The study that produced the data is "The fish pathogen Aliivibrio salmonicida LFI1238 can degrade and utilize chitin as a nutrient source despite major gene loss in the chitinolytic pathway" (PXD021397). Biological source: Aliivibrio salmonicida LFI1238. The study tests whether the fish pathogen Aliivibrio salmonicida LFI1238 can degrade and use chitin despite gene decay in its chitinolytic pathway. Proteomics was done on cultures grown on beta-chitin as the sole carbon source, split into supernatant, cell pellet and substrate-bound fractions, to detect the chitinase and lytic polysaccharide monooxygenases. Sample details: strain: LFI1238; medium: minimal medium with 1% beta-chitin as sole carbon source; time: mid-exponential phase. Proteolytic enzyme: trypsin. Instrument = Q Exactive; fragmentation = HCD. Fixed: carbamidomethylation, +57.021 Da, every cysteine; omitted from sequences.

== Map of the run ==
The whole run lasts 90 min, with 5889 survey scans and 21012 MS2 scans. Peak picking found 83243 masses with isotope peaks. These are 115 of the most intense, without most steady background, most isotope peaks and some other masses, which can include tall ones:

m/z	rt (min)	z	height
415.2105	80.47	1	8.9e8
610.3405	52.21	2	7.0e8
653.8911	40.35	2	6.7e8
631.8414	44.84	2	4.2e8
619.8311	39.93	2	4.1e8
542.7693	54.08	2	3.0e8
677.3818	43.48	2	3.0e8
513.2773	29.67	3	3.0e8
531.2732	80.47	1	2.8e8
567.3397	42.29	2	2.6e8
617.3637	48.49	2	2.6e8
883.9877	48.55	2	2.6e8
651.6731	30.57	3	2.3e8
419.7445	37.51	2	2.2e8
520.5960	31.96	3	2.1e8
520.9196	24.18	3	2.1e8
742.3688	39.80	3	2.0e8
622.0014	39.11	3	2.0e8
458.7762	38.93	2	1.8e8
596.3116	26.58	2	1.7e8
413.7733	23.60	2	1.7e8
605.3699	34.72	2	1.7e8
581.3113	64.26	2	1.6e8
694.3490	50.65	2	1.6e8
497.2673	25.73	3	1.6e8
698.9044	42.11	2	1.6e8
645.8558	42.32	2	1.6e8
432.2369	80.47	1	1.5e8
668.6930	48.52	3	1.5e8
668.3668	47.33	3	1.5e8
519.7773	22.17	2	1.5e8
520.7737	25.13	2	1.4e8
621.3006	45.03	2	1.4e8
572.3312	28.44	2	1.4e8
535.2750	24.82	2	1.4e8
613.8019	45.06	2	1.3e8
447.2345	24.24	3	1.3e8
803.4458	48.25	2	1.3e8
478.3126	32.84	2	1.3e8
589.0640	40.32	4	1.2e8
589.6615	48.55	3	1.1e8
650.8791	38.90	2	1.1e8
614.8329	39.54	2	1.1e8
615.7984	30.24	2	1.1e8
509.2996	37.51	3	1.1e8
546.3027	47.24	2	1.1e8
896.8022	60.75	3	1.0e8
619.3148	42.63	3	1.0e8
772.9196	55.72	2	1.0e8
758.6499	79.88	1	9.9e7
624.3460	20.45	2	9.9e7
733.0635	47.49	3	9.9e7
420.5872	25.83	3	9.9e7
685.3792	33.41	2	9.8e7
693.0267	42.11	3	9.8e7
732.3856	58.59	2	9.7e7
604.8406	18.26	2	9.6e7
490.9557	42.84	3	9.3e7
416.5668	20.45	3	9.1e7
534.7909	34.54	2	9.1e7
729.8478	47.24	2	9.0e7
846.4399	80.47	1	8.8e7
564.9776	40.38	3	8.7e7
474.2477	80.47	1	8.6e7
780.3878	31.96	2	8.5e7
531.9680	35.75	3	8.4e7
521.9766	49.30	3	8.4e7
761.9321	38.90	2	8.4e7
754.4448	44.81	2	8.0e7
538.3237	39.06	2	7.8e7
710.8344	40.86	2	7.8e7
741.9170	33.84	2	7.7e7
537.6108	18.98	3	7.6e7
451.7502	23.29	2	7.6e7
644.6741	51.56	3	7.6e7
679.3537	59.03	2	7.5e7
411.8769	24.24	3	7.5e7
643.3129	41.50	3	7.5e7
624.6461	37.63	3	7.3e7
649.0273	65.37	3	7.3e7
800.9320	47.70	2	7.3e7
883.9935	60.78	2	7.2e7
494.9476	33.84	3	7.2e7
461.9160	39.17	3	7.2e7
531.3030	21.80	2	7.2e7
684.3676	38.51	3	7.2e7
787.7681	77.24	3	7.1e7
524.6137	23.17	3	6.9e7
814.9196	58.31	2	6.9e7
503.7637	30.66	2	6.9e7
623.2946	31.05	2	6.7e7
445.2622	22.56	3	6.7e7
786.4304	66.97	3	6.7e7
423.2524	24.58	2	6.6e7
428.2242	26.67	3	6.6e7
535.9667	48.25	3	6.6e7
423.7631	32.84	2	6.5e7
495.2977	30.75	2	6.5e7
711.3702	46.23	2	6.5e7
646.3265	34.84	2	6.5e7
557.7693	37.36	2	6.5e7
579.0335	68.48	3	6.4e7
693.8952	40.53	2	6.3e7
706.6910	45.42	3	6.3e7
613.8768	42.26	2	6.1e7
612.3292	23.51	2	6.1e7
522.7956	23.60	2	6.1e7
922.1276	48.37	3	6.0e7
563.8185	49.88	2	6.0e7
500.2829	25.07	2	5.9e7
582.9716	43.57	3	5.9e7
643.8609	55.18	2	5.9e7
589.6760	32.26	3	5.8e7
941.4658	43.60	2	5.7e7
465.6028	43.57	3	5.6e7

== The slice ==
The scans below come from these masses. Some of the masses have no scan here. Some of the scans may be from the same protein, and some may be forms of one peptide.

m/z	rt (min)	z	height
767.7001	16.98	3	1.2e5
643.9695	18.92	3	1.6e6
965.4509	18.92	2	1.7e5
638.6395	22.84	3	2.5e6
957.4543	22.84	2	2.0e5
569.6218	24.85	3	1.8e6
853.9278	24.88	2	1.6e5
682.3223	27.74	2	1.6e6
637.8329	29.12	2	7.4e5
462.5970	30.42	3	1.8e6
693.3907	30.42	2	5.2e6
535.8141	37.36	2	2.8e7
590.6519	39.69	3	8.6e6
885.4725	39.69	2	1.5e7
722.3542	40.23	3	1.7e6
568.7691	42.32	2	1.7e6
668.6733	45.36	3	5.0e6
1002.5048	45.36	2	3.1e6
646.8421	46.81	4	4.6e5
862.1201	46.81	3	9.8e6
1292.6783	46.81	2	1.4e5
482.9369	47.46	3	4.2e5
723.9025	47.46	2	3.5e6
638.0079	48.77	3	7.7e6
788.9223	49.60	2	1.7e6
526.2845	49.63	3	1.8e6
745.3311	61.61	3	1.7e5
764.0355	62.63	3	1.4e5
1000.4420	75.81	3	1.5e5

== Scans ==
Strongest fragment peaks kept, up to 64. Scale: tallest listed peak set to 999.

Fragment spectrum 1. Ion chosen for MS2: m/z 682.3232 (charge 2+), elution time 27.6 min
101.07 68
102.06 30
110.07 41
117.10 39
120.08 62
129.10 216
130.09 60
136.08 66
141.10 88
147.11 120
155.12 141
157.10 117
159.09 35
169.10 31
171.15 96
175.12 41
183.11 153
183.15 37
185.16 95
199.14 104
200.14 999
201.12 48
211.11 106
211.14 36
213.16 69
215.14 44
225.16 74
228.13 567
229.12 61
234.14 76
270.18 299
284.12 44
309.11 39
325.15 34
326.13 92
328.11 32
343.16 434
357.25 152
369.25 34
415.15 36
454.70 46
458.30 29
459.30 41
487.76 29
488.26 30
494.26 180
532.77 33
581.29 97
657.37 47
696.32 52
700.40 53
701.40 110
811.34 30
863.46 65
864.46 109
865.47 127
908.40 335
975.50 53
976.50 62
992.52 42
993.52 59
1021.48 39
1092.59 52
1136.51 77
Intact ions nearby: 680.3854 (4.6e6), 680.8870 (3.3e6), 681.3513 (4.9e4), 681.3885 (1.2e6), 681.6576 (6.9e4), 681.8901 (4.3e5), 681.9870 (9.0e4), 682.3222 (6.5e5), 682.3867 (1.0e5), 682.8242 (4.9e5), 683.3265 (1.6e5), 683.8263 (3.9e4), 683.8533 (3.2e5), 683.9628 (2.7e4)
Fragment matches:
200.14  a2
228.13  b2
343.16  b3
908.40  y8
129.10  y1-H2O
494.26  y4
147.11  y1
211.11  b2-NH3
581.29  y5
326.13  b3-NH3
1136.51  y10
234.14  y2
136.08  immonium Y
229.12  int ID
130.09  y1-NH3
696.32  y6
201.12  int ID-CO
454.70  y8++
1021.48  y9
183.15  int LP-CO
415.15  int PDDS
211.14  int LP
325.15  b3-H2O
328.11  int PDD
811.34  y7
Proposed peptide: NIDLPDDSPYSK (99%)

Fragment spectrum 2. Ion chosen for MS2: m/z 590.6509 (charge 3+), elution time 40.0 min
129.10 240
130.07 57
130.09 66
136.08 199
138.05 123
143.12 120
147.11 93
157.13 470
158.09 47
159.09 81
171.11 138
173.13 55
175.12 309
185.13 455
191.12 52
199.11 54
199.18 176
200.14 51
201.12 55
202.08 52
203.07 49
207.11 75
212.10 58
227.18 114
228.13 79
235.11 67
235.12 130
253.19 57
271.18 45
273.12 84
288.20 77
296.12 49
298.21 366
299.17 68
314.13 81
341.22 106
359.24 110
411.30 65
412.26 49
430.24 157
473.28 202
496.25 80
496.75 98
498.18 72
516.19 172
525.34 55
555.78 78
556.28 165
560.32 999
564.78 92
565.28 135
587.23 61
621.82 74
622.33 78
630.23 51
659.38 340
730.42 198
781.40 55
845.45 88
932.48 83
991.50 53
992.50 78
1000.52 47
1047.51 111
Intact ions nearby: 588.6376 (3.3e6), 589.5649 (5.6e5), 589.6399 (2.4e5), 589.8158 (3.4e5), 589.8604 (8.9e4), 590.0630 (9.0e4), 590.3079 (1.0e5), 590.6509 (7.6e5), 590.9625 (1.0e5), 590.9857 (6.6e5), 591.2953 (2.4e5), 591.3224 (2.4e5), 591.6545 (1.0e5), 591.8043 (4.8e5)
Fragment matches:
560.32  y5
157.13  a2
185.13  b2
298.21  b3
659.38  y6
175.12  y1
473.28  y4
730.42  y7
199.18  int IL-CO
516.19  int PTDSD
171.11  int AV
143.12  int AV-CO
227.18  int IL
1047.51  y10
359.24  y3
341.22  int LIN
845.45  y8
273.12  int SNA
932.48  y9
314.13  int PTD
228.13  int IN
288.20  y2
299.17  int NAI
411.30  b4
587.23  int PTDSDA
212.10  int NP
525.34  b5
199.11  int PT
202.08  int SN
200.14  int IN-CO
296.12  int PTD-H2O
203.07  int DS
158.09  y1-NH3
271.18  y2-NH3
Proposed peptide: AILINPTDSDAVSNAIR (99%)

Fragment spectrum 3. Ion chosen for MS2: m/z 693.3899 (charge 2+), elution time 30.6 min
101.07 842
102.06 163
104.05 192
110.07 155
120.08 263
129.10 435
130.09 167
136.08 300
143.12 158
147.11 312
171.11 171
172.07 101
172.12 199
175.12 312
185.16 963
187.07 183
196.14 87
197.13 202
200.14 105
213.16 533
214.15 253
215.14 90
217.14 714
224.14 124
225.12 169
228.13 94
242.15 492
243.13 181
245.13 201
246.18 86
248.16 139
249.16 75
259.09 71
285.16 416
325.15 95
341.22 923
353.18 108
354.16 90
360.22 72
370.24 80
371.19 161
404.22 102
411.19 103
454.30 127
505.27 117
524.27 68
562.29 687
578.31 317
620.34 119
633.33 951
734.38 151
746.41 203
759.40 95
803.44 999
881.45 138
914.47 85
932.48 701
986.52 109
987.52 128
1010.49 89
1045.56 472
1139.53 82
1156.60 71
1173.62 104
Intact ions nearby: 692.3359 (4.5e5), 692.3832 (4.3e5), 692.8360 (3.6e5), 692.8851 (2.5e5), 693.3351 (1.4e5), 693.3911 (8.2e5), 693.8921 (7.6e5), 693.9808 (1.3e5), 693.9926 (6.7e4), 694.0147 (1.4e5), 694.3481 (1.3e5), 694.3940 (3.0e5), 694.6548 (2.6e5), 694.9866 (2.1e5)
Fragment matches:
803.44  y9
185.16  a2
633.33  y7
341.22  b3
101.07  immonium Q
932.48  y10
562.29  y6
213.16  b2
242.15  int IQ
1045.56  y11
578.31  y12-H2O++
175.12  y1
214.15  int IQ-CO
746.41  y8
187.07  int EG
243.13  int LE
225.12  int LE-H2O
102.06  immonium E
371.19  int QLE
454.30  b4
505.27  y5
353.18  int QLE-H2O
1173.62  y12
404.22  y4
215.14  int LE-CO
914.47  y10-H2O
1156.60  y12-NH3
Proposed peptide: VIQLEGIAGTSAAR (99%)
Probably co-isolated: IGNLGGLGDQVNVK/2 at m/z 692.38, with y1 147.11, b2 171.11, y2 246.18, b3 285.16, y3 360.22, y7 759.40, y10 986.52

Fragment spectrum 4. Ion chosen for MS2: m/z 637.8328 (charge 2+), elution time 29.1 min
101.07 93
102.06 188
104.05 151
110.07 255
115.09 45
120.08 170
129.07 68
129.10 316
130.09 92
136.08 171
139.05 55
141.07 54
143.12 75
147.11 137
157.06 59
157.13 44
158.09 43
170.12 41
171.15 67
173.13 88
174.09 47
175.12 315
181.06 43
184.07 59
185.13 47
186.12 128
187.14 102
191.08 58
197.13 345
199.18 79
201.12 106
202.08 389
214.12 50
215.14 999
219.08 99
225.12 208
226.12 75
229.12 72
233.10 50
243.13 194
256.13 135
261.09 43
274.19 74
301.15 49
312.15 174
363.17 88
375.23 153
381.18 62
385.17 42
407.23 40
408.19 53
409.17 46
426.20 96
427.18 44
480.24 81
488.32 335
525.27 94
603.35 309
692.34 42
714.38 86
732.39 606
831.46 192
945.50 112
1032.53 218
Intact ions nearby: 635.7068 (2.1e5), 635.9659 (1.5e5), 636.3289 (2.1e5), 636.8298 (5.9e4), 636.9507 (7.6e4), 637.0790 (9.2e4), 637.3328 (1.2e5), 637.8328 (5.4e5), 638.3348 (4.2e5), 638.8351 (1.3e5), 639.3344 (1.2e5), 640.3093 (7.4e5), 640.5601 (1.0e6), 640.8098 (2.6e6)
Fragment matches:
215.14  a2
732.39  y6
202.08  int SN
488.32  y4
175.12  y1
603.35  y5
1032.53  y9
225.12  b2-H2O
243.13  b2
831.46  y7
102.06  a1
312.15  b3-H2O
375.23  y3
186.12  int NV-CO
945.50  y8
201.12  int LS
426.20  b4-H2O
525.27  b5-H2O
173.13  int LS-CO
714.38  y6-H2O
274.19  y2
229.12  int VE
184.07  int SN-H2O
214.12  int NV
301.15  int SNV
174.09  int SN-CO
427.18  b4-NH3
158.09  y1-NH3
407.23  y7-H2O++
Proposed peptide: ELSNVEDLTVR (99%)

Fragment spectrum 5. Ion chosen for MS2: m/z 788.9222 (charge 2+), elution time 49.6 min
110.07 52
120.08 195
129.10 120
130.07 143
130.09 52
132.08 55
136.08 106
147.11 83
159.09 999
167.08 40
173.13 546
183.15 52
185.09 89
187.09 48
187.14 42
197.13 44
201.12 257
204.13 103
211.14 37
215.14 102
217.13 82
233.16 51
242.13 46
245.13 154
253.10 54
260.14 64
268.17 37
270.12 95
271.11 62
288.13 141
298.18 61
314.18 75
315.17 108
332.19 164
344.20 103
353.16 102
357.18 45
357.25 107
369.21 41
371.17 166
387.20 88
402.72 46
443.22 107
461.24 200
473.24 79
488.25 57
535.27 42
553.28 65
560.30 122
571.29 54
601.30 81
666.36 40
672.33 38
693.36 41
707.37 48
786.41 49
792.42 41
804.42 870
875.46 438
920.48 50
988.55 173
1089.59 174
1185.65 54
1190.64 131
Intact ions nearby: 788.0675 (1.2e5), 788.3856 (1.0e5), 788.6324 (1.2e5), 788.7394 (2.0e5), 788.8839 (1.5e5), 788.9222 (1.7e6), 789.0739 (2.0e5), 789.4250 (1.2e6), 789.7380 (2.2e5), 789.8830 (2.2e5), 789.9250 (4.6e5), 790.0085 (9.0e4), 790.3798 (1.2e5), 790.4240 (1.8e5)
Fragment matches:
159.09  immonium W
804.42  y7
173.13  a2
875.46  y8
201.12  b2
461.24  y4
120.08  immonium F
1089.59  y10
988.55  y9
332.19  y3
245.13  int PF
288.13  int WT
1190.64  y11
560.30  y5
129.10  y1-H2O
315.17  y3-NH3
443.22  y4-H2O
344.20  int PFV
204.13  y2
215.14  int TL
270.12  int WT-H2O
387.20  b3
147.11  y1
217.13  int PF-CO
601.30  int PFVEQ
473.24  int PFVE
314.18  y3-H2O
260.14  int WT-CO
488.25  b4
571.29  b5-H2O
130.09  y1-NH3
786.41  y7-H2O
707.37  y6
402.72  y7++
357.18  int VEQ
197.13  int TL-H2O
187.14  int TL-CO
Proposed peptide: TVWTTLAPFVEQGK (99%)

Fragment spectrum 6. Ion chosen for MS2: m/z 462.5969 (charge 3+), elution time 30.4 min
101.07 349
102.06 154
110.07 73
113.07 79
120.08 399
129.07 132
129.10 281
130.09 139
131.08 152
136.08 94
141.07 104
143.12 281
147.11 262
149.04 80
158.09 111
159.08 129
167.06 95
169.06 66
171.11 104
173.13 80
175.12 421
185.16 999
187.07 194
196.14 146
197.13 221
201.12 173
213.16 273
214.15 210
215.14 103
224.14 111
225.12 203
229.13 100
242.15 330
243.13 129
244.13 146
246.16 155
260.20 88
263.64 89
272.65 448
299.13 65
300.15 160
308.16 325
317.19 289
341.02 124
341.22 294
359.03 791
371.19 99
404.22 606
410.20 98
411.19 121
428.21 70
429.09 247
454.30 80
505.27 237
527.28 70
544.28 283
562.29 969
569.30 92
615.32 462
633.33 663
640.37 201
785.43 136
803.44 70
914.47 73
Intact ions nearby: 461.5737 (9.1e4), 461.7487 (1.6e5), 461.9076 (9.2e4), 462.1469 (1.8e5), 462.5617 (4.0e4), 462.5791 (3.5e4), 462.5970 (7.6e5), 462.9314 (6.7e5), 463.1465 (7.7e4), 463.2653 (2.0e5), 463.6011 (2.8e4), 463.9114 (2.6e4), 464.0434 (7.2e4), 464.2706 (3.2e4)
The same neutral mass as scan 3, in a different charge state and at about the same time. Shared peaks include that scan's b3, b4, y1, y4, y5, y6, y7 and y9.
Fragment matches:
185.16  a2
562.29  y6
633.33  y7
404.22  y4
615.32  y7-H2O
272.65  y6-H2O++
175.12  y1
101.07  immonium Q
242.15  int IQ
308.16  y7-H2O++
341.22  b3
317.19  y3
544.28  y6-H2O
143.12  int GI-CO
213.16  b2
505.27  y5
214.15  int IQ-CO
225.12  int LE-H2O
640.37  b6
187.07  int EG
300.15  int LEG
246.16  y2
102.06  immonium E
131.08  int GT-CO
244.13  y5-H2O++
785.43  y9-H2O
129.07  int AG
243.13  int LE
159.08  int GT
158.09  y1-NH3
171.11  int GI
141.07  int GT-H2O
215.14  int LE-CO
229.13  y2-NH3
371.19  int QLE
454.30  b4
914.47  y10-H2O
428.21  int QLEG
803.44  y9
169.06  int EG-H2O
Proposed peptide: VIQLEGIAGTSAAR (99%)

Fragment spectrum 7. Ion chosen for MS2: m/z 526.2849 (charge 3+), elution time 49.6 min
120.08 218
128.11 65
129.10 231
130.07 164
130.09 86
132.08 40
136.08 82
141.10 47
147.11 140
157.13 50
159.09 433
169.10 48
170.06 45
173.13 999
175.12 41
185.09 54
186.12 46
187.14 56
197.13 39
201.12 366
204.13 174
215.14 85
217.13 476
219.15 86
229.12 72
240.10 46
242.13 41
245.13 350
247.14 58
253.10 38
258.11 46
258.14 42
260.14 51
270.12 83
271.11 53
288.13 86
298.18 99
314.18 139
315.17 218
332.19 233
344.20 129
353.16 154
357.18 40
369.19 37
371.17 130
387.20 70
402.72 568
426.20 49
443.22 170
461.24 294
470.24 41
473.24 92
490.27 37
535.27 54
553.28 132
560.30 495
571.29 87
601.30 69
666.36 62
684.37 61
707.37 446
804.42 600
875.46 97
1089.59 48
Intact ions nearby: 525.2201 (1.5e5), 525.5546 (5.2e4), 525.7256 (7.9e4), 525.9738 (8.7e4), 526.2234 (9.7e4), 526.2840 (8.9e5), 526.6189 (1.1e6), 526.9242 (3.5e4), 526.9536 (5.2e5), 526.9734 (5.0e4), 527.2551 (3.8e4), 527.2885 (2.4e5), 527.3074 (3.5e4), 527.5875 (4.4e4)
Same neutral mass as scan 5, at another charge and at about the same time. Recurring here: scan 5's y3, y4, y5, y6, y7, y7++, y8 and y10.
Fragment matches:
173.13  a2
804.42  y7
402.72  y7++
560.30  y5
217.13  int PF-CO
707.37  y6
159.09  immonium W
201.12  b2
245.13  int PF
461.24  y4
332.19  y3
129.10  y1-H2O
120.08  immonium F
315.17  y3-NH3
204.13  y2
443.22  y4-H2O
147.11  y1
314.18  y3-H2O
344.20  int PFV
875.46  y8
473.24  int PFVE
571.29  b5-H2O
288.13  int WT
130.09  y1-NH3
219.15  int FV-CO
215.14  int TL
270.12  int WT-H2O
229.12  int VE
387.20  b3
601.30  int PFVEQ
684.37  b6-H2O
247.14  int FV
187.14  int TL-CO
260.14  int WT-CO
1089.59  y10
169.10  int AP
141.10  int AP-CO
258.11  int EQ
240.10  int EQ-H2O
186.12  y2-H2O
470.24  b4-H2O
357.18  int VEQ
197.13  int TL-H2O
369.19  b3-H2O
Proposed peptide: TVWTTLAPFVEQGK (99%)

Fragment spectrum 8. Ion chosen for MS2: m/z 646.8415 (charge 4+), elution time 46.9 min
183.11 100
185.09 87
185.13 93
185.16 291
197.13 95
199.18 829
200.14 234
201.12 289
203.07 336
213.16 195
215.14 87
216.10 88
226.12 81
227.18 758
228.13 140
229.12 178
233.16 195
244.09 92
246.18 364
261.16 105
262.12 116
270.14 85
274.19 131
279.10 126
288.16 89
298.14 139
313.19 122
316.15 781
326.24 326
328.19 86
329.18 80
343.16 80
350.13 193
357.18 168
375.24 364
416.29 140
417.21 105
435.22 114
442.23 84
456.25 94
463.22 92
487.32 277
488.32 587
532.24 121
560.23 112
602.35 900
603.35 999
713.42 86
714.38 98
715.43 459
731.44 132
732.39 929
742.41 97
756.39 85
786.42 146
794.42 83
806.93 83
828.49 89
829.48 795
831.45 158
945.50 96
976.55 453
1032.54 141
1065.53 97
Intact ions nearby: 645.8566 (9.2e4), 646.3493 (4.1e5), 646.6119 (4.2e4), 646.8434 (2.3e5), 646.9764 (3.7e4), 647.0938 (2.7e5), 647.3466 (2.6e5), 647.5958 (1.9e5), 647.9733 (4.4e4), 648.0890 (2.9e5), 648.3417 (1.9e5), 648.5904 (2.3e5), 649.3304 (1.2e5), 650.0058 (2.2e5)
Against scan 4, the neutral mass is about 1309.69 Da heavier. Recurring here: that scan's y2, y3, y4, y5, y6, y7, y8 and y9.
Fragment matches:
603.35  y5
732.39  y6
199.18  a2
316.15  int LDS
227.18  b2
488.32  y4
375.24  y3
326.24  b3
831.45  y7
1032.54  y9
298.14  int LDS-H2O
274.19  y2
313.19  int PSK
714.38  y6-H2O
945.50  y8
328.19  int VLD
442.23  int PSKE
343.16  int NVE
Proposed peptide: LIVLDSQNDPSKELSNVEDLTVR (90%)

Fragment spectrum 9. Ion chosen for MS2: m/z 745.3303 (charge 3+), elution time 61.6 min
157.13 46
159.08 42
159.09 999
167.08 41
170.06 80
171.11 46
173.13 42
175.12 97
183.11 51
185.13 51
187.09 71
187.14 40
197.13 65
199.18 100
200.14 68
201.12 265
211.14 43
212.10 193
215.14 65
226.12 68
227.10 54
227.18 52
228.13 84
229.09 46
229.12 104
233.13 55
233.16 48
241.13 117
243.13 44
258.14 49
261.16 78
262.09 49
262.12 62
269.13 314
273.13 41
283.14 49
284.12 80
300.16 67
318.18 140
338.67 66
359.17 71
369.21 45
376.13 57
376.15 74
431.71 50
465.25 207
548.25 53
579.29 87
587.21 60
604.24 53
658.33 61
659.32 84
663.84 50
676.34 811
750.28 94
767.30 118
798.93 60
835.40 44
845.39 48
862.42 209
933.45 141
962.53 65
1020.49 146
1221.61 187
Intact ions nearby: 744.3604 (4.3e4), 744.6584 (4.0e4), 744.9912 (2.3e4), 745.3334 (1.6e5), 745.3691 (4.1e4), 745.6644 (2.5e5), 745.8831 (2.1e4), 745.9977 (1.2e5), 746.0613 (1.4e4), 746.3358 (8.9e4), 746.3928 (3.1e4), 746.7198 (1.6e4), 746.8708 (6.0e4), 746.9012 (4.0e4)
Fragment matches:
159.09  immonium W
676.34  y6
201.12  a2
862.42  y7
465.25  y4
212.10  int PN
1020.49  y9
933.45  y8
318.18  y3
767.30  b6
229.12  b2
750.28  b6-NH3
579.29  y5
659.32  y6-NH3
261.16  y2
376.15  b3
359.17  int PNF
338.67  y6++
262.12  int FN
587.21  b5-NH3
376.13  int M[Oxidation]NN
233.13  y4++
604.24  b5
431.71  y7++
262.09  int M[Oxidation]N
845.39  y7-NH3
229.09  int NN
159.08  int SA
Proposed peptide: DLM[Oxidation]NNYFNWSAWPNFGNK (99%)

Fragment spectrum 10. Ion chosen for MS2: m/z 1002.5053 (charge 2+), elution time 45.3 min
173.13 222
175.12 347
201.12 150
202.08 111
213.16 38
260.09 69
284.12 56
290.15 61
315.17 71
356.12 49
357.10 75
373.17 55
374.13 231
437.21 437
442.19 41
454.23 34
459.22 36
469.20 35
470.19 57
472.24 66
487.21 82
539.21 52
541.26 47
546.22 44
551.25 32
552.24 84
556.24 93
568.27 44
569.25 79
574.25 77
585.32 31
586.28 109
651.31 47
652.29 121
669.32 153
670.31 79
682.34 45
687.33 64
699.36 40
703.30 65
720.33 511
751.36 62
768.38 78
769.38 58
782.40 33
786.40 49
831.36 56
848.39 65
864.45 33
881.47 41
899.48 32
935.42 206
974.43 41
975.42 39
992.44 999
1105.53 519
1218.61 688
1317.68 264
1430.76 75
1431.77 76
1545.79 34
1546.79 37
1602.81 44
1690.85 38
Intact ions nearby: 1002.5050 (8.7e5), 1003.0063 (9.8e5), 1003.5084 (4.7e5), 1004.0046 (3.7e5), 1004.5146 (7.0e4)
Fragment matches:
992.44  y9
1218.61  y11
1105.53  y10
720.33  y6
437.21  y3
175.12  y1
1317.68  y12
374.13  int NSGD
173.13  a2
935.42  y8
669.32  b7-H2O
201.12  b2
202.08  int NS
556.24  b6-H2O
552.24  y4
768.38  b8-H2O
574.25  b6
1431.77  y13 iso1
1430.76  y13
315.17  b3
260.09  int SGD
848.39  y7
703.30  y6-NH3
687.33  b7
290.15  y2
769.38  b8-NH3
284.12  int PAD
831.36  y7-NH3
373.17  int SGDL
786.40  b8
546.22  int PADFD
1602.81  y15
881.47  b9-H2O
974.43  y9-H2O
442.19  b5-NH3
975.42  y9-NH3
213.16  int LV
1546.79  y14 iso1
459.22  b5
1545.79  y14
899.48  b9
Proposed peptide: TVNSGDLVLLGSQPADFDR (99%)

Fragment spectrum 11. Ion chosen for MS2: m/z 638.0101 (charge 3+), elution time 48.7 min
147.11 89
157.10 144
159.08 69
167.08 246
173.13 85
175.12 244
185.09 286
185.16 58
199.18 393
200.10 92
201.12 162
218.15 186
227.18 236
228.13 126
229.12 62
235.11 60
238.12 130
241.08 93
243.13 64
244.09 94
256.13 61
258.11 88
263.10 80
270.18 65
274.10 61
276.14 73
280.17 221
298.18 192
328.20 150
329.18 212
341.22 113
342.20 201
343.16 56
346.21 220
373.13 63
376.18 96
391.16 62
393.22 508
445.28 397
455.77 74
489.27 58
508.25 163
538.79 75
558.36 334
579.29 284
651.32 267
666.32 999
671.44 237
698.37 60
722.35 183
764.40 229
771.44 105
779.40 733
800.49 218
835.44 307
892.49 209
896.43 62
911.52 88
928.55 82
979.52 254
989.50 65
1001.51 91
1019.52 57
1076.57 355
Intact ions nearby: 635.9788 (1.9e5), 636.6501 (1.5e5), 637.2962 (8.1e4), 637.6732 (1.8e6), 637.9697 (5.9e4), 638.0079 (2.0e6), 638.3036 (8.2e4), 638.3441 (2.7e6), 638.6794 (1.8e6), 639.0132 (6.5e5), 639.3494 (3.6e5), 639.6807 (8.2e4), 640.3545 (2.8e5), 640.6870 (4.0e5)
Fragment matches: none made
Proposed peptide: unknown
Several fragments fit a peptide of similar m/z: M[Oxidation]KDFLIAPSILSADFAR/3 at m/z 637.67, with y1 175.12, b2 276.14, b3 391.16, y3 393.22, y4 508.25, y5 579.29, b5 651.32, y6 666.32, b6 764.40, y7 779.40, b7 835.44, y8 892.49, y9 979.52, b9 1019.52, y10 1076.57

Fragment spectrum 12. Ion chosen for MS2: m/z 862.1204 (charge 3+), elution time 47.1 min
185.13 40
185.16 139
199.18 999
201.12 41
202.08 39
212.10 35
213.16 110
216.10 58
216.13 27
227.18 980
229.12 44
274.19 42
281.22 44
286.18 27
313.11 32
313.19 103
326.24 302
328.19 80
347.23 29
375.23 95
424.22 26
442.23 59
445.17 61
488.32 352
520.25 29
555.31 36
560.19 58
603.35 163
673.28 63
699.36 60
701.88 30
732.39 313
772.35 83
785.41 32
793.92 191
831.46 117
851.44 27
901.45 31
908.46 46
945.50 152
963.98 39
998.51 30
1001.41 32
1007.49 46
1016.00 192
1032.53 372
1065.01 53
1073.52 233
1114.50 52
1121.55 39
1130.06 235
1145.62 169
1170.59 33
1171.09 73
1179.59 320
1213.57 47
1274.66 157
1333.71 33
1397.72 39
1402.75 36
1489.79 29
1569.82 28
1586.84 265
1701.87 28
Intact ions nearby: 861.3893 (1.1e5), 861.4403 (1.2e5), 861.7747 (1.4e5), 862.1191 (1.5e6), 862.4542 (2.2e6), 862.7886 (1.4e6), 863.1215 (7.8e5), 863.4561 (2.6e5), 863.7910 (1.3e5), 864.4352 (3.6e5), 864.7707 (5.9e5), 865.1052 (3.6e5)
Same neutral mass as scan 8, in a different charge state and at about the same time. Recurring here: scan 8's y2, y3, y4, y5, y6, y7, y8 and y9.
Fragment matches:
199.18  a2
227.18  b2
1032.53  y9
488.32  y4
1179.59  y21++
732.39  y6
326.24  b3
1586.84  y14
1130.06  y20++
1073.52  y19++
1016.00  y18++
793.92  y14++
1145.62  y10
603.35  y5
1274.66  y11
945.50  y8
185.16  int IV-CO
831.46  y7
213.16  int IV
313.19  int PSK
375.23  y3
328.19  int VLD
1171.09  y21-NH3++
445.17  int DSQN
442.23  int PSKE
216.10  int SQ
1065.01  y19-NH3++
908.46  y16++
1007.49  y18-NH3++
229.12  int LD
274.19  y2
201.12  int LS
963.98  y17-NH3++
1121.55  y20-NH3++
202.08  int SN
555.31  int PSKEL
1402.75  y12
1170.59  y21-H2O++
785.41  y14-NH3++
998.51  b9
701.88  y12++
1489.79  y13
1569.82  y14-NH3
1701.87  y15
851.44  y15++
216.13  int SK
Proposed peptide: LIVLDSQNDPSKELSNVEDLTVR (99%)

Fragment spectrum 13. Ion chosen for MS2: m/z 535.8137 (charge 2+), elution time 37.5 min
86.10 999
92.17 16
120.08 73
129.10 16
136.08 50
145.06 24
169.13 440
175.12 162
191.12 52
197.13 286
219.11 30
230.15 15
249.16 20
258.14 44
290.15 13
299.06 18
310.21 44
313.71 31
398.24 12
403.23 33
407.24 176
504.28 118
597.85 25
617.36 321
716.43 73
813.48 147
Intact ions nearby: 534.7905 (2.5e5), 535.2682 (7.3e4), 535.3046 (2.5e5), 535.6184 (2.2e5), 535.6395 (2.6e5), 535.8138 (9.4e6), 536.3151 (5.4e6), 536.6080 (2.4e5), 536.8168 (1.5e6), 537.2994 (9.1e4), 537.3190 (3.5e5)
Fragment matches:
86.10  immonium L/I
169.13  int PV-CO
617.36  y5
197.13  int PV
407.24  y7++
175.12  y1
813.48  y7
504.28  y4
716.43  y6
310.21  int IPV
258.14  b3
403.23  y3
145.06  b2
230.15  a3
290.15  y2
398.24  y7-H2O++
Proposed peptide: SGIPVLTLDR (99%)

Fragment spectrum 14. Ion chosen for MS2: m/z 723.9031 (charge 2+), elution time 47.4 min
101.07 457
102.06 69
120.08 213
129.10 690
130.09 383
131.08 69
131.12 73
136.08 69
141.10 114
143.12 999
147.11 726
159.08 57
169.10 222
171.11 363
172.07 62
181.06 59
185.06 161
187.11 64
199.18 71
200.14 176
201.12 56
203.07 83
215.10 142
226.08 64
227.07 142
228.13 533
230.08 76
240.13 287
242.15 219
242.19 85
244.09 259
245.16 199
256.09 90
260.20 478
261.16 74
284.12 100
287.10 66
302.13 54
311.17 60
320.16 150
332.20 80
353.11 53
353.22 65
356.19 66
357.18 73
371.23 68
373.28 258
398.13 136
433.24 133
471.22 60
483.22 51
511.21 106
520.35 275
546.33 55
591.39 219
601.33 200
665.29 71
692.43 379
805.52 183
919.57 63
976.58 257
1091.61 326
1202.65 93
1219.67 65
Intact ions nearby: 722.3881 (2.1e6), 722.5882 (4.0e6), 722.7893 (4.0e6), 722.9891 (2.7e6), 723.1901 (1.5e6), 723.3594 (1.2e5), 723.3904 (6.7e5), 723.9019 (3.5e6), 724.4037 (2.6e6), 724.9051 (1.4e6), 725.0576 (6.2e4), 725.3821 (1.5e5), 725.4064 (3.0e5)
Fragment matches:
143.12  int GI-CO
147.11  y1
129.10  y1-H2O
228.13  b3
260.20  y2
101.07  immonium Q
130.09  y1-NH3
692.43  y6
171.11  int GI
1091.61  y10
520.35  y4
244.09  int QD
373.28  y3
976.58  y9
591.39  y5
242.15  int IQ
120.08  immonium F
601.33  y11-H2O++
805.52  y7
200.14  a3
320.16  int TAF
433.24  int LTAF
511.21  b6-NH3
1202.65  y11-NH3
242.19  y2-H2O
332.20  int AFL
261.16  int FL
357.18  int IQD
287.10  int DGN
356.19  b4
1219.67  y11
919.57  y8
172.07  int GN
471.22  b5
Proposed peptide: GGIQDGNLTAFLIK (99%)

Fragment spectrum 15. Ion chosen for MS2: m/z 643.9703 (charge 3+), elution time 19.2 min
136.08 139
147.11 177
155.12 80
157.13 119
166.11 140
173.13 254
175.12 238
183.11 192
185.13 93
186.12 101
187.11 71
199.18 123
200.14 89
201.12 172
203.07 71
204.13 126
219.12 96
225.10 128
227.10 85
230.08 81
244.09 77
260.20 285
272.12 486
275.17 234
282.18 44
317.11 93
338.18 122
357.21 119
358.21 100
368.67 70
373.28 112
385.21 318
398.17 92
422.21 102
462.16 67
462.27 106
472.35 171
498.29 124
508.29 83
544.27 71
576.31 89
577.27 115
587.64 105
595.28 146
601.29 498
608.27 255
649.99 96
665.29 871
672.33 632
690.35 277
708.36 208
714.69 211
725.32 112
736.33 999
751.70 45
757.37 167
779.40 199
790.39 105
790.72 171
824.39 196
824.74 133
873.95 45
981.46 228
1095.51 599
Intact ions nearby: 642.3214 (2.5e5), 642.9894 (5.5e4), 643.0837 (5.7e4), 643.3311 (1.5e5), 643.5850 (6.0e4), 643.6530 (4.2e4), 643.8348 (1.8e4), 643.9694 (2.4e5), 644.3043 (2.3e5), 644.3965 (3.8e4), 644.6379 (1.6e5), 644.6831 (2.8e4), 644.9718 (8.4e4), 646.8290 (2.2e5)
Fragment matches:
736.33  y8
665.29  y7
672.33  y8-CH4SO
1095.51  b11
601.29  y7-CH4SO
272.12  b3
690.35  b7-H2O
608.27  y6
275.17  y3
981.46  b10
708.36  b7
779.40  b8
147.11  y1
595.28  b6
225.10  int SH
204.13  y2
338.18  int SHI
157.13  int IA-CO
577.27  b6-H2O
422.21  y4
186.12  y2-H2O
358.21  y4-CH4SO
317.11  int SDN
185.13  int IA
230.08  int DN
244.09  int GGE
187.11  y2-NH3
544.27  y6-CH4SO
203.07  int SD
368.67  y8++
Proposed peptide: GDVVSHIASDNVAGGEM[Oxidation]AGK (99%)

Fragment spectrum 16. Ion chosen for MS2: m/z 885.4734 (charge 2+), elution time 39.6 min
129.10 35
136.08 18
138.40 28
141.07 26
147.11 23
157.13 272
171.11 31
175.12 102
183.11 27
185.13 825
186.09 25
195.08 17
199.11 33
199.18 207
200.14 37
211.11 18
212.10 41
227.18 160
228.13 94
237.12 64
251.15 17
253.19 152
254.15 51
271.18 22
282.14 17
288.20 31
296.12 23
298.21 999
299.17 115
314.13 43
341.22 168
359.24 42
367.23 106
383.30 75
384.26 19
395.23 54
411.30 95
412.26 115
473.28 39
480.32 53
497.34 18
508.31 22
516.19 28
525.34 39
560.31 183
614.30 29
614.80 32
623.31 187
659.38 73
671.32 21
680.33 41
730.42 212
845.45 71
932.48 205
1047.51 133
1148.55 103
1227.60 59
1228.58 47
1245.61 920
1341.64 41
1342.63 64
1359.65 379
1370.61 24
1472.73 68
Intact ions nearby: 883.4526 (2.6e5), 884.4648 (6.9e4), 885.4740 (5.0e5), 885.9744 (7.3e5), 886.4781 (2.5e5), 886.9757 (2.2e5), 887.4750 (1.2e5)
The same neutral mass as scan 2, in a different charge state and at about the same time. Shared peaks include that scan's y3, y4, y5, y6, y7, y8, y9 and y10.
Fragment matches:
298.21  b3
1245.61  y12
185.13  b2
1359.65  y13
157.13  a2
730.42  y7
199.18  int IL-CO
932.48  y9
623.31  y12++
560.31  y5
341.22  int LIN
227.18  int IL
1047.51  y10
299.17  int NAI
1148.55  y11
175.12  y1
411.30  b4
228.13  int IN
383.30  a4
659.38  y6
845.45  y8
1472.73  y14
1342.63  y13-NH3
1227.60  y12-H2O
1228.58  y12-NH3
314.13  int PTD
359.24  y3
212.10  int NP
680.33  y13++
1341.64  y13-H2O
473.28  y4
525.34  b5
200.14  int IN-CO
199.11  int PT
614.80  y12-H2O++ iso1
288.20  y2
171.11  int AV
614.30  y12-H2O++
516.19  int PTDSD
186.09  int NA
296.12  int PTD-H2O
508.31  b5-NH3
271.18  y2-NH3
671.32  y13-H2O++
497.34  a5
Proposed peptide: AILINPTDSDAVSNAIR (99%)

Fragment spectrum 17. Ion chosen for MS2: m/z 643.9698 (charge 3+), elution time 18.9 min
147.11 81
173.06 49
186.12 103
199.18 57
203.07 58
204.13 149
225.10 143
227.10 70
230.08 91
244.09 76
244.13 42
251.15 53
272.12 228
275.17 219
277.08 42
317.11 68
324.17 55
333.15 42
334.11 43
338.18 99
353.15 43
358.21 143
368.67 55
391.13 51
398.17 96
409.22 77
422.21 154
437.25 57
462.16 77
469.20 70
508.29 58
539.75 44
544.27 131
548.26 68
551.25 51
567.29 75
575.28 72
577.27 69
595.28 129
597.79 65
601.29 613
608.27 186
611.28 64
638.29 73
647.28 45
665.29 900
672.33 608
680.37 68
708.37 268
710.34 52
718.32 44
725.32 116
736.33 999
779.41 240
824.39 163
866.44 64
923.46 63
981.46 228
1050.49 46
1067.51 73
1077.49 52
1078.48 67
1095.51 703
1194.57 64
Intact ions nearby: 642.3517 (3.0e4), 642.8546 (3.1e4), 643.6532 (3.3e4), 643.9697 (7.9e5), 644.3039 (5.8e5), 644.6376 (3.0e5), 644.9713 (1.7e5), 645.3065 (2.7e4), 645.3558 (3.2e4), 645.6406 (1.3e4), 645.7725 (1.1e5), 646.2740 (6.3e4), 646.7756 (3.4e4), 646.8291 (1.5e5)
Same precursor as scan 15 and at about the same time. The peaks in common include scan 15's y1, y2, y3, y4, y6, y7, y8 and y8++.
Fragment matches:
736.33  y8
665.29  y7
1095.51  b11
601.29  y7-CH4SO
672.33  y8-CH4SO
708.37  b7
779.41  b8
981.46  b10
272.12  b3
275.17  y3
608.27  y6
422.21  y4
204.13  y2
358.21  y4-CH4SO
225.10  int SH
544.27  y6-CH4SO
595.28  b6
186.12  y2-H2O
338.18  int SHI
230.08  int DN
147.11  y1
409.22  int SHIA
244.09  int GGE
567.29  a6
638.29  p-NH3+++
1067.51  a11
577.27  b6-H2O
548.26  b11++
680.37  a7
317.11  int SDN
1078.48  b11-NH3
597.79  b12++
866.44  b9
1194.57  b12
203.07  int SD
437.25  int VSHI
324.17  int VSH
368.67  y8++
251.15  int HI
1077.49  b11-H2O
551.25  y5
391.13  int GGEM[Oxidation]
173.06  b2
647.28  y7-H2O
539.75  b11-NH3++
718.32  y8-H2O
334.11  int GEM[Oxidation]
333.15  y7++
244.13  a3
277.08  int EM[Oxidation]
Proposed peptide: GDVVSHIASDNVAGGEM[Oxidation]AGK (99%)

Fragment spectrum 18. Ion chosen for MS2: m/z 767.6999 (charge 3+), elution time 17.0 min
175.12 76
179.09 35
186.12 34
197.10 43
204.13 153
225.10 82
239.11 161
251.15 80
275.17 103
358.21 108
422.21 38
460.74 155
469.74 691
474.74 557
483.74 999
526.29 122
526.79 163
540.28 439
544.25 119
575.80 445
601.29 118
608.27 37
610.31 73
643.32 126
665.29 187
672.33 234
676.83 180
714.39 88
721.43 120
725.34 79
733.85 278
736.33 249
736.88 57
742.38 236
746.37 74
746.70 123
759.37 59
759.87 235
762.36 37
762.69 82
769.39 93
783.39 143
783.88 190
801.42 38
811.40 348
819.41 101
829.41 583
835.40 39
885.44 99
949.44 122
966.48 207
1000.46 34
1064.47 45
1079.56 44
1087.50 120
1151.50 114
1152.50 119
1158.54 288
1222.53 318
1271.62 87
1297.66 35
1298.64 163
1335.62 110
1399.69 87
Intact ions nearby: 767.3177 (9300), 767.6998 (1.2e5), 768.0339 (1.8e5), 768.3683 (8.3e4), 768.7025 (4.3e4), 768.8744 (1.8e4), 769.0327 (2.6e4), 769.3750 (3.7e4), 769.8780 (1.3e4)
Against scan 15, this peptide measures about 371.19 Da heavier. Recurring here: that scan's y2, y3, y4, y6, y7 and y8. Moved by the same mass: that scan's b3 to 643.32 (b7 here), b6 to 966.48 (b10 here), b7 to 1079.56 (b11 here).
Fragment matches:
483.74  b10++
829.41  b9
474.74  b10-H2O++
575.80  b12++
540.28  b11++
811.40  b9-H2O
1222.53  y13
1158.54  y13-CH4SO
733.85  b15++
736.33  y8
742.38  b8
672.33  y8-CH4SO
966.48  b10
783.88  b16++ iso1
665.29  y7
676.83  b14++
204.13  y2
783.39  b16++
643.32  b7
746.70  p-CH4SO+++ iso1
949.44  y10
1087.50  y12-CH4SO
544.25  b6
1152.50  y12 iso1
601.29  y7-CH4SO
1151.50  y12
1335.62  y14
358.21  y4-CH4SO
275.17  y3
885.44  y10-CH4SO
714.39  a8
1271.62  y14-CH4SO
225.10  int SH
251.15  int HI
746.37  p-CH4SO+++
610.31  b13-H2O++
1064.47  y11
1079.56  b11
197.10  int SH-CO
835.40  y9
422.21  y4
801.42  a9
608.27  y6
186.12  y2-H2O
Proposed peptide: GASRGDVVSHIASDNVAGGEM[Oxidation]AGK (99%)

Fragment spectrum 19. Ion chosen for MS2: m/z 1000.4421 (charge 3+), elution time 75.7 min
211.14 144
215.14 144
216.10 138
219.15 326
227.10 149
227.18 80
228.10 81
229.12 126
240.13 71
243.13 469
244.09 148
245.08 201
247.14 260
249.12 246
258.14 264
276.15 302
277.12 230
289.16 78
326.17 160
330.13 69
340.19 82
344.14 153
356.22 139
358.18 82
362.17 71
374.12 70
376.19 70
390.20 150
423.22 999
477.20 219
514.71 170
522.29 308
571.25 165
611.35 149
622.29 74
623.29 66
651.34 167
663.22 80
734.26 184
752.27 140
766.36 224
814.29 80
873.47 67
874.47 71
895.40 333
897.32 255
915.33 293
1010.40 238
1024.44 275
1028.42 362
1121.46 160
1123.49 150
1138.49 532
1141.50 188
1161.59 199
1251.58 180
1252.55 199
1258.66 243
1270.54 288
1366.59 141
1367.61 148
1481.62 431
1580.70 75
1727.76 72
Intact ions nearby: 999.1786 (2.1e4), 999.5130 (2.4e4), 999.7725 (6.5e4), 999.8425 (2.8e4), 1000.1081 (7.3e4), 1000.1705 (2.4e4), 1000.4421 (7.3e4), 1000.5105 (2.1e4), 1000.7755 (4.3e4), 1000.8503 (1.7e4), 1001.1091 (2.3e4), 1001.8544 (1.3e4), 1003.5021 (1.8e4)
Fragment matches:
423.22  y3
1138.49  y9
243.13  int LE
1481.62  y12
1028.42  b10
895.40  y7
219.15  int FV-CO
522.29  y4
276.15  y2
915.33  b9
1270.54  b12
1024.44  y8
258.14  y2-H2O
247.14  int FV
897.32  b9-H2O
249.12  int EF-CO
1010.40  b10-H2O
277.12  int EF
766.36  y6
477.20  int FVDD
245.08  int ED
1141.50  b11
734.26  b8-H2O
1251.58  y10
651.34  y5
326.17  y5++
1121.46  y9-NH3
344.14  int DDL
390.20  int LEF
1123.49  b11-H2O
244.09  int NE
1367.61  y23-H2O++
215.14  int LE-CO
1366.59  y11
752.27  b8
356.22  int ILE
216.10  int NE-CO
229.12  int DL
358.18  int EFV-H2O
228.10  b3-H2O
227.18  int IL
663.22  b7-H2O
1580.70  y13
1727.76  y14
362.17  int FVD
376.19  int EFV
374.12  int EED
330.13  int VDD
Proposed peptide: TSGCSGMAYILEFVDDLNEEDEVFEK at M+2 (99%)

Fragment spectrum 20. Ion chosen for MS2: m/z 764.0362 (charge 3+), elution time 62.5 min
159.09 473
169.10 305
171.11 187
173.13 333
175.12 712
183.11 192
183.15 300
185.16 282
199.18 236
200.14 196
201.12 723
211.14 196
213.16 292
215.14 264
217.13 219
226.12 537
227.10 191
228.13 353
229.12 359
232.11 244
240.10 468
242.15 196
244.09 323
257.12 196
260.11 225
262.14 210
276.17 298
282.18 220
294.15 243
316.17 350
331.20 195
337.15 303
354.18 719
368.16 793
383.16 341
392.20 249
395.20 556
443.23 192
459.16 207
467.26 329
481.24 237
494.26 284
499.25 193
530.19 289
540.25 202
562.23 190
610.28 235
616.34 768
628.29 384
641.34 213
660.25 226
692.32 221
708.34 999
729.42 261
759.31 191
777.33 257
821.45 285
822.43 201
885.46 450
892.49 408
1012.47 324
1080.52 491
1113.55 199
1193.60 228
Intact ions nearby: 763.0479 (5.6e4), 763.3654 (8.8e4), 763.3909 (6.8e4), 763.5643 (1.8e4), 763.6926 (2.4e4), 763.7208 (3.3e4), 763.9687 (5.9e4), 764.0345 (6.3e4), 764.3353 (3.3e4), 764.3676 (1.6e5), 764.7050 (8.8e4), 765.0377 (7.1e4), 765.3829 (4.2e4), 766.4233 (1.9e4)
Fragment matches:
395.20  y3
885.46  y7
244.09  b2
530.19  b5-NH3
821.45  y7-CH4SO
494.26  y4
777.33  b7
294.15  y2
660.25  b6-H2O
641.34  y5
459.16  b4-NH3
1113.55  y9
331.20  y3-CH4SO
443.23  y7++
759.31  b7-H2O
Proposed peptide: QDTMAMVVSTLNNPFFVTM[Oxidation]K (90%)

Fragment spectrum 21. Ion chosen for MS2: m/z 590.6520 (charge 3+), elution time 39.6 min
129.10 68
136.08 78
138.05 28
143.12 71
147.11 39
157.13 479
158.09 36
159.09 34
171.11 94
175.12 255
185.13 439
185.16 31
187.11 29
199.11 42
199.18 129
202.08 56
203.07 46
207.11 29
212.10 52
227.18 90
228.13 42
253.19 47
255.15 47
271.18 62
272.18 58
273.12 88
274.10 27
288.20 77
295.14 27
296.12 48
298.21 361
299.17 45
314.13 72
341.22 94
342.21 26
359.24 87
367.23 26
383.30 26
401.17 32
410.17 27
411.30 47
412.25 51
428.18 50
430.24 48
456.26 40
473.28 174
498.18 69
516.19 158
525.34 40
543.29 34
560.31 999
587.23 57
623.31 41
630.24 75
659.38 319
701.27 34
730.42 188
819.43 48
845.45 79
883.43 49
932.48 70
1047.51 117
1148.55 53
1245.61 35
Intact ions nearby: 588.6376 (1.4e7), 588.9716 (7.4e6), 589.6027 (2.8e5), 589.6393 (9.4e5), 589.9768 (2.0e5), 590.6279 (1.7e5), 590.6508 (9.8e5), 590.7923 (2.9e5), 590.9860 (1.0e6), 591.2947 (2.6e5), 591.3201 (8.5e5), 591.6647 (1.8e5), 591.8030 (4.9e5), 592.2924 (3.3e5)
Same neutral mass as scan 16, in a different charge state and at about the same time. Recurring here: that scan's y6, y7, y8, y9, y10, y11, y12 and y12++.
Fragment matches:
560.31  y5
157.13  a2
185.13  b2
298.21  b3
659.38  y6
175.12  y1
730.42  y7
473.28  y4
516.19  int PTDSD
199.18  int IL-CO
1047.51  y10
341.22  int LIN
171.11  int AV
227.18  int IL
273.12  int SNA
359.24  y3
845.45  y8
288.20  y2
314.13  int PTD
143.12  int AV-CO
932.48  y9
271.18  y2-NH3
587.23  int PTDSDA
202.08  int SN
1148.55  y11
212.10  int NP
428.18  int NPTD
296.12  int PTD-H2O
411.30  b4
203.07  int DS
299.17  int NAI
228.13  int IN
199.11  int PT
623.31  y12++
525.34  b5
456.26  y4-NH3
158.09  y1-NH3
1245.61  y12
543.29  y5-NH3
401.17  int PTDS
187.11  int VS
274.10  int SDA
383.30  a4
342.21  y3-NH3
Proposed peptide: AILINPTDSDAVSNAIR (99%)

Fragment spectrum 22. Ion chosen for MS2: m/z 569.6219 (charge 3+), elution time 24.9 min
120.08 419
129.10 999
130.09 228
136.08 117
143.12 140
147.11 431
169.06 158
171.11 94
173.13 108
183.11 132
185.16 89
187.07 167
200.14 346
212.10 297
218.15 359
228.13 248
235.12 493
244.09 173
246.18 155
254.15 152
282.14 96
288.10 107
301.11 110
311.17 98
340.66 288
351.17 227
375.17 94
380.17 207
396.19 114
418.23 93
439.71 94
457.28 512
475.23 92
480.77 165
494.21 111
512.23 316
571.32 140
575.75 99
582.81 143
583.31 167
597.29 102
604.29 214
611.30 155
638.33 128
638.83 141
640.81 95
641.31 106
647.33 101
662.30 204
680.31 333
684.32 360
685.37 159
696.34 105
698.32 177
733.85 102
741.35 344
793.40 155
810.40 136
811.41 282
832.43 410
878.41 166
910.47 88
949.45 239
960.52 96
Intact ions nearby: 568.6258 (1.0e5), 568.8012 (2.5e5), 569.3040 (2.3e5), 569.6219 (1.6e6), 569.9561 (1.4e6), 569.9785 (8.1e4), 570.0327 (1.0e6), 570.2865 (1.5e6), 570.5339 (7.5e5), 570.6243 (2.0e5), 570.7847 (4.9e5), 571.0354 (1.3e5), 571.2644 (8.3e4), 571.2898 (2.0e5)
Fragment matches:
129.10  y1-H2O
457.28  y4
147.11  y1
120.08  immonium F
832.43  y7
130.09  y1-NH3
187.07  b2
583.31  y10++ iso1
480.77  y8++
685.37  y6
169.06  b2-H2O
246.18  y2
582.81  y10++
638.83  y11-H2O++ iso1
571.32  y5
638.33  y11-H2O++
396.19  b4-H2O
301.11  int NEG
647.33  y11++
311.17  int PNV
282.14  b3-H2O
960.52  y8
Proposed peptide: EGLNEGFKFNNPNVK (99%)
Probably co-isolated: HPYNVSLVSSMIAHHGEAEAK/4 at m/z 570.03, with y2 218.15, b2 235.12, y4 418.23, b4 512.23, y6 604.29, b5 611.30, b6 698.32, y7 741.35, b7 811.41, y8 878.41, y9 949.45

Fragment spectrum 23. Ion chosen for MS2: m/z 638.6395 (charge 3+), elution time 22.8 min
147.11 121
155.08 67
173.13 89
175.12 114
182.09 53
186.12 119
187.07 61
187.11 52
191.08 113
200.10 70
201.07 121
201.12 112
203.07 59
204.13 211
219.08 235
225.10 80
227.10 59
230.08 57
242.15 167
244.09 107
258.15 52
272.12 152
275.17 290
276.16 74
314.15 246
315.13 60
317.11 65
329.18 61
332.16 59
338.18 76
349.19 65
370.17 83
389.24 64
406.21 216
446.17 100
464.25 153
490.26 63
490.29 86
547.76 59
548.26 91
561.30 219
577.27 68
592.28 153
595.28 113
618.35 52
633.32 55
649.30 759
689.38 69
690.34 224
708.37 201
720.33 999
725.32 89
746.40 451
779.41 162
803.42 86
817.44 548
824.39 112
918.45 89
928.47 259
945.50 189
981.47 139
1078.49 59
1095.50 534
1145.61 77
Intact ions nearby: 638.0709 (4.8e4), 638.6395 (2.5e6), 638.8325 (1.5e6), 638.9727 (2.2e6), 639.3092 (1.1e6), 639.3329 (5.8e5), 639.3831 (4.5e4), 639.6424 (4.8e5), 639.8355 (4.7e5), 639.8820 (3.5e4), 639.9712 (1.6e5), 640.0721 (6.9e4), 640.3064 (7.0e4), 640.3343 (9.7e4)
Compared with scan 17, this peptide measures about 15.99 Da lighter. Shared peaks include scan 17's b7, b8, b10, b11, b11++, y1, y2 and y3. Moved by the same mass: scan 17's y4 to 406.21, y6 to 592.28, y7 to 649.30, y8 to 720.33.
Fragment matches:
720.33  y8
649.30  y7
1095.50  b11
275.17  y3
406.21  y4
204.13  y2
708.37  b7
779.41  b8
592.28  y6
272.12  b3
981.47  b10
147.11  y1
186.12  y2-H2O
595.28  b6
244.09  int GGE
548.26  b11++
225.10  int SH
338.18  int SHI
577.27  b6-H2O
317.11  int SDN
187.07  int GE
315.13  int AGGE
203.07  int SD
1078.49  b11-NH3
230.08  int DN
258.15  y3-NH3
187.11  y2-NH3
Proposed peptide: GDVVSHIASDNVAGGEMAGK (99%)
Probably co-isolated: MSIQAGAQTLEK/2 at m/z 638.83, with b2 219.08, y2 276.16, b3 332.16, y3 389.24, y5 618.35, y6 689.38, y7 746.40, y8 817.44, y9 945.50, y11 1145.61

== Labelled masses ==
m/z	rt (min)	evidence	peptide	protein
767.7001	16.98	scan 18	GASRGDVVSHIASDNVAGGEM[Oxidation]AGK	rbsB
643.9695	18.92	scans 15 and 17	GDVVSHIASDNVAGGEM[Oxidation]AGK	rbsB
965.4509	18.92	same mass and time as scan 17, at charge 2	GDVVSHIASDNVAGGEM[Oxidation]AGK	rbsB
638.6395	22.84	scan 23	GDVVSHIASDNVAGGEMAGK	rbsB
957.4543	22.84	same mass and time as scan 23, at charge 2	GDVVSHIASDNVAGGEMAGK	rbsB
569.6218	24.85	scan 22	EGLNEGFKFNNPNVK	iscA
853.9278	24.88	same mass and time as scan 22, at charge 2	EGLNEGFKFNNPNVK	iscA
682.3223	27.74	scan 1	NIDLPDDSPYSK	3',5'-cyclic-nucleotide phosphodiesterase (B6ELX2)
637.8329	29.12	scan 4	ELSNVEDLTVR	rbsB
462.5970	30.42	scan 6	VIQLEGIAGTSAAR	rbsB
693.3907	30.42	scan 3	VIQLEGIAGTSAAR	rbsB
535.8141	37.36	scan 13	SGIPVLTLDR	rbsB
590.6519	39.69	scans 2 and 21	AILINPTDSDAVSNAIR	rbsB
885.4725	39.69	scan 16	AILINPTDSDAVSNAIR	rbsB
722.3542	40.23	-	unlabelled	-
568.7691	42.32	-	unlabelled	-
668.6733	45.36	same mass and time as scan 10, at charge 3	TVNSGDLVLLGSQPADFDR	rbsB
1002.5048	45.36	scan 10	TVNSGDLVLLGSQPADFDR	rbsB
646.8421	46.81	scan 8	LIVLDSQNDPSKELSNVEDLTVR	rbsB
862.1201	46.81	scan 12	LIVLDSQNDPSKELSNVEDLTVR	rbsB
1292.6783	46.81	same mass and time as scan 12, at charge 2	LIVLDSQNDPSKELSNVEDLTVR	rbsB
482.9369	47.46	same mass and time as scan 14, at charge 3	GGIQDGNLTAFLIK	3',5'-cyclic-nucleotide phosphodiesterase (B6ELX2)
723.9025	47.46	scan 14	GGIQDGNLTAFLIK	3',5'-cyclic-nucleotide phosphodiesterase (B6ELX2)
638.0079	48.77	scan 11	unlabelled	-
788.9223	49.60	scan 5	TVWTTLAPFVEQGK	3',5'-cyclic-nucleotide phosphodiesterase (B6ELX2)
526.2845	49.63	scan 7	TVWTTLAPFVEQGK	3',5'-cyclic-nucleotide phosphodiesterase (B6ELX2)
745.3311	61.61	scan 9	DLM[Oxidation]NNYFNWSAWPNFGNK	3',5'-cyclic-nucleotide phosphodiesterase (B6ELX2)
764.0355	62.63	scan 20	QDTMAMVVSTLNNPFFVTM[Oxidation]K	rbsB
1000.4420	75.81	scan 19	TSGCSGMAYILEFVDDLNEEDEVFEK at M+2	iscA

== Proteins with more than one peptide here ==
- Scans 1, 5, 7, 9 and 14: 4 peptides of 3',5'-cyclic-nucleotide phosphodiesterase (VSAL_I1607, B6ELX2). These scans cover residues 34-47, 77-88, 134-151 and 224-237 of its 330 residues.
- Scans 2, 3, 4, 6, 8, 10, 12, 13, 15, 16, 17, 18, 20, 21 and 23: 9 peptides of Autoinducer 2-binding periplasmic protein LuxP (rbsB, B6EKG9). These scans cover residues 24-43, 57-79, 83-99, 104-137, 149-162 and 171-189 of its 292 residues.
- Scans 19 and 22: 2 peptides of Iron-binding protein IscA (iscA, B6EGX7). These scans cover residues 32-57 and 82-96 of its 107 residues.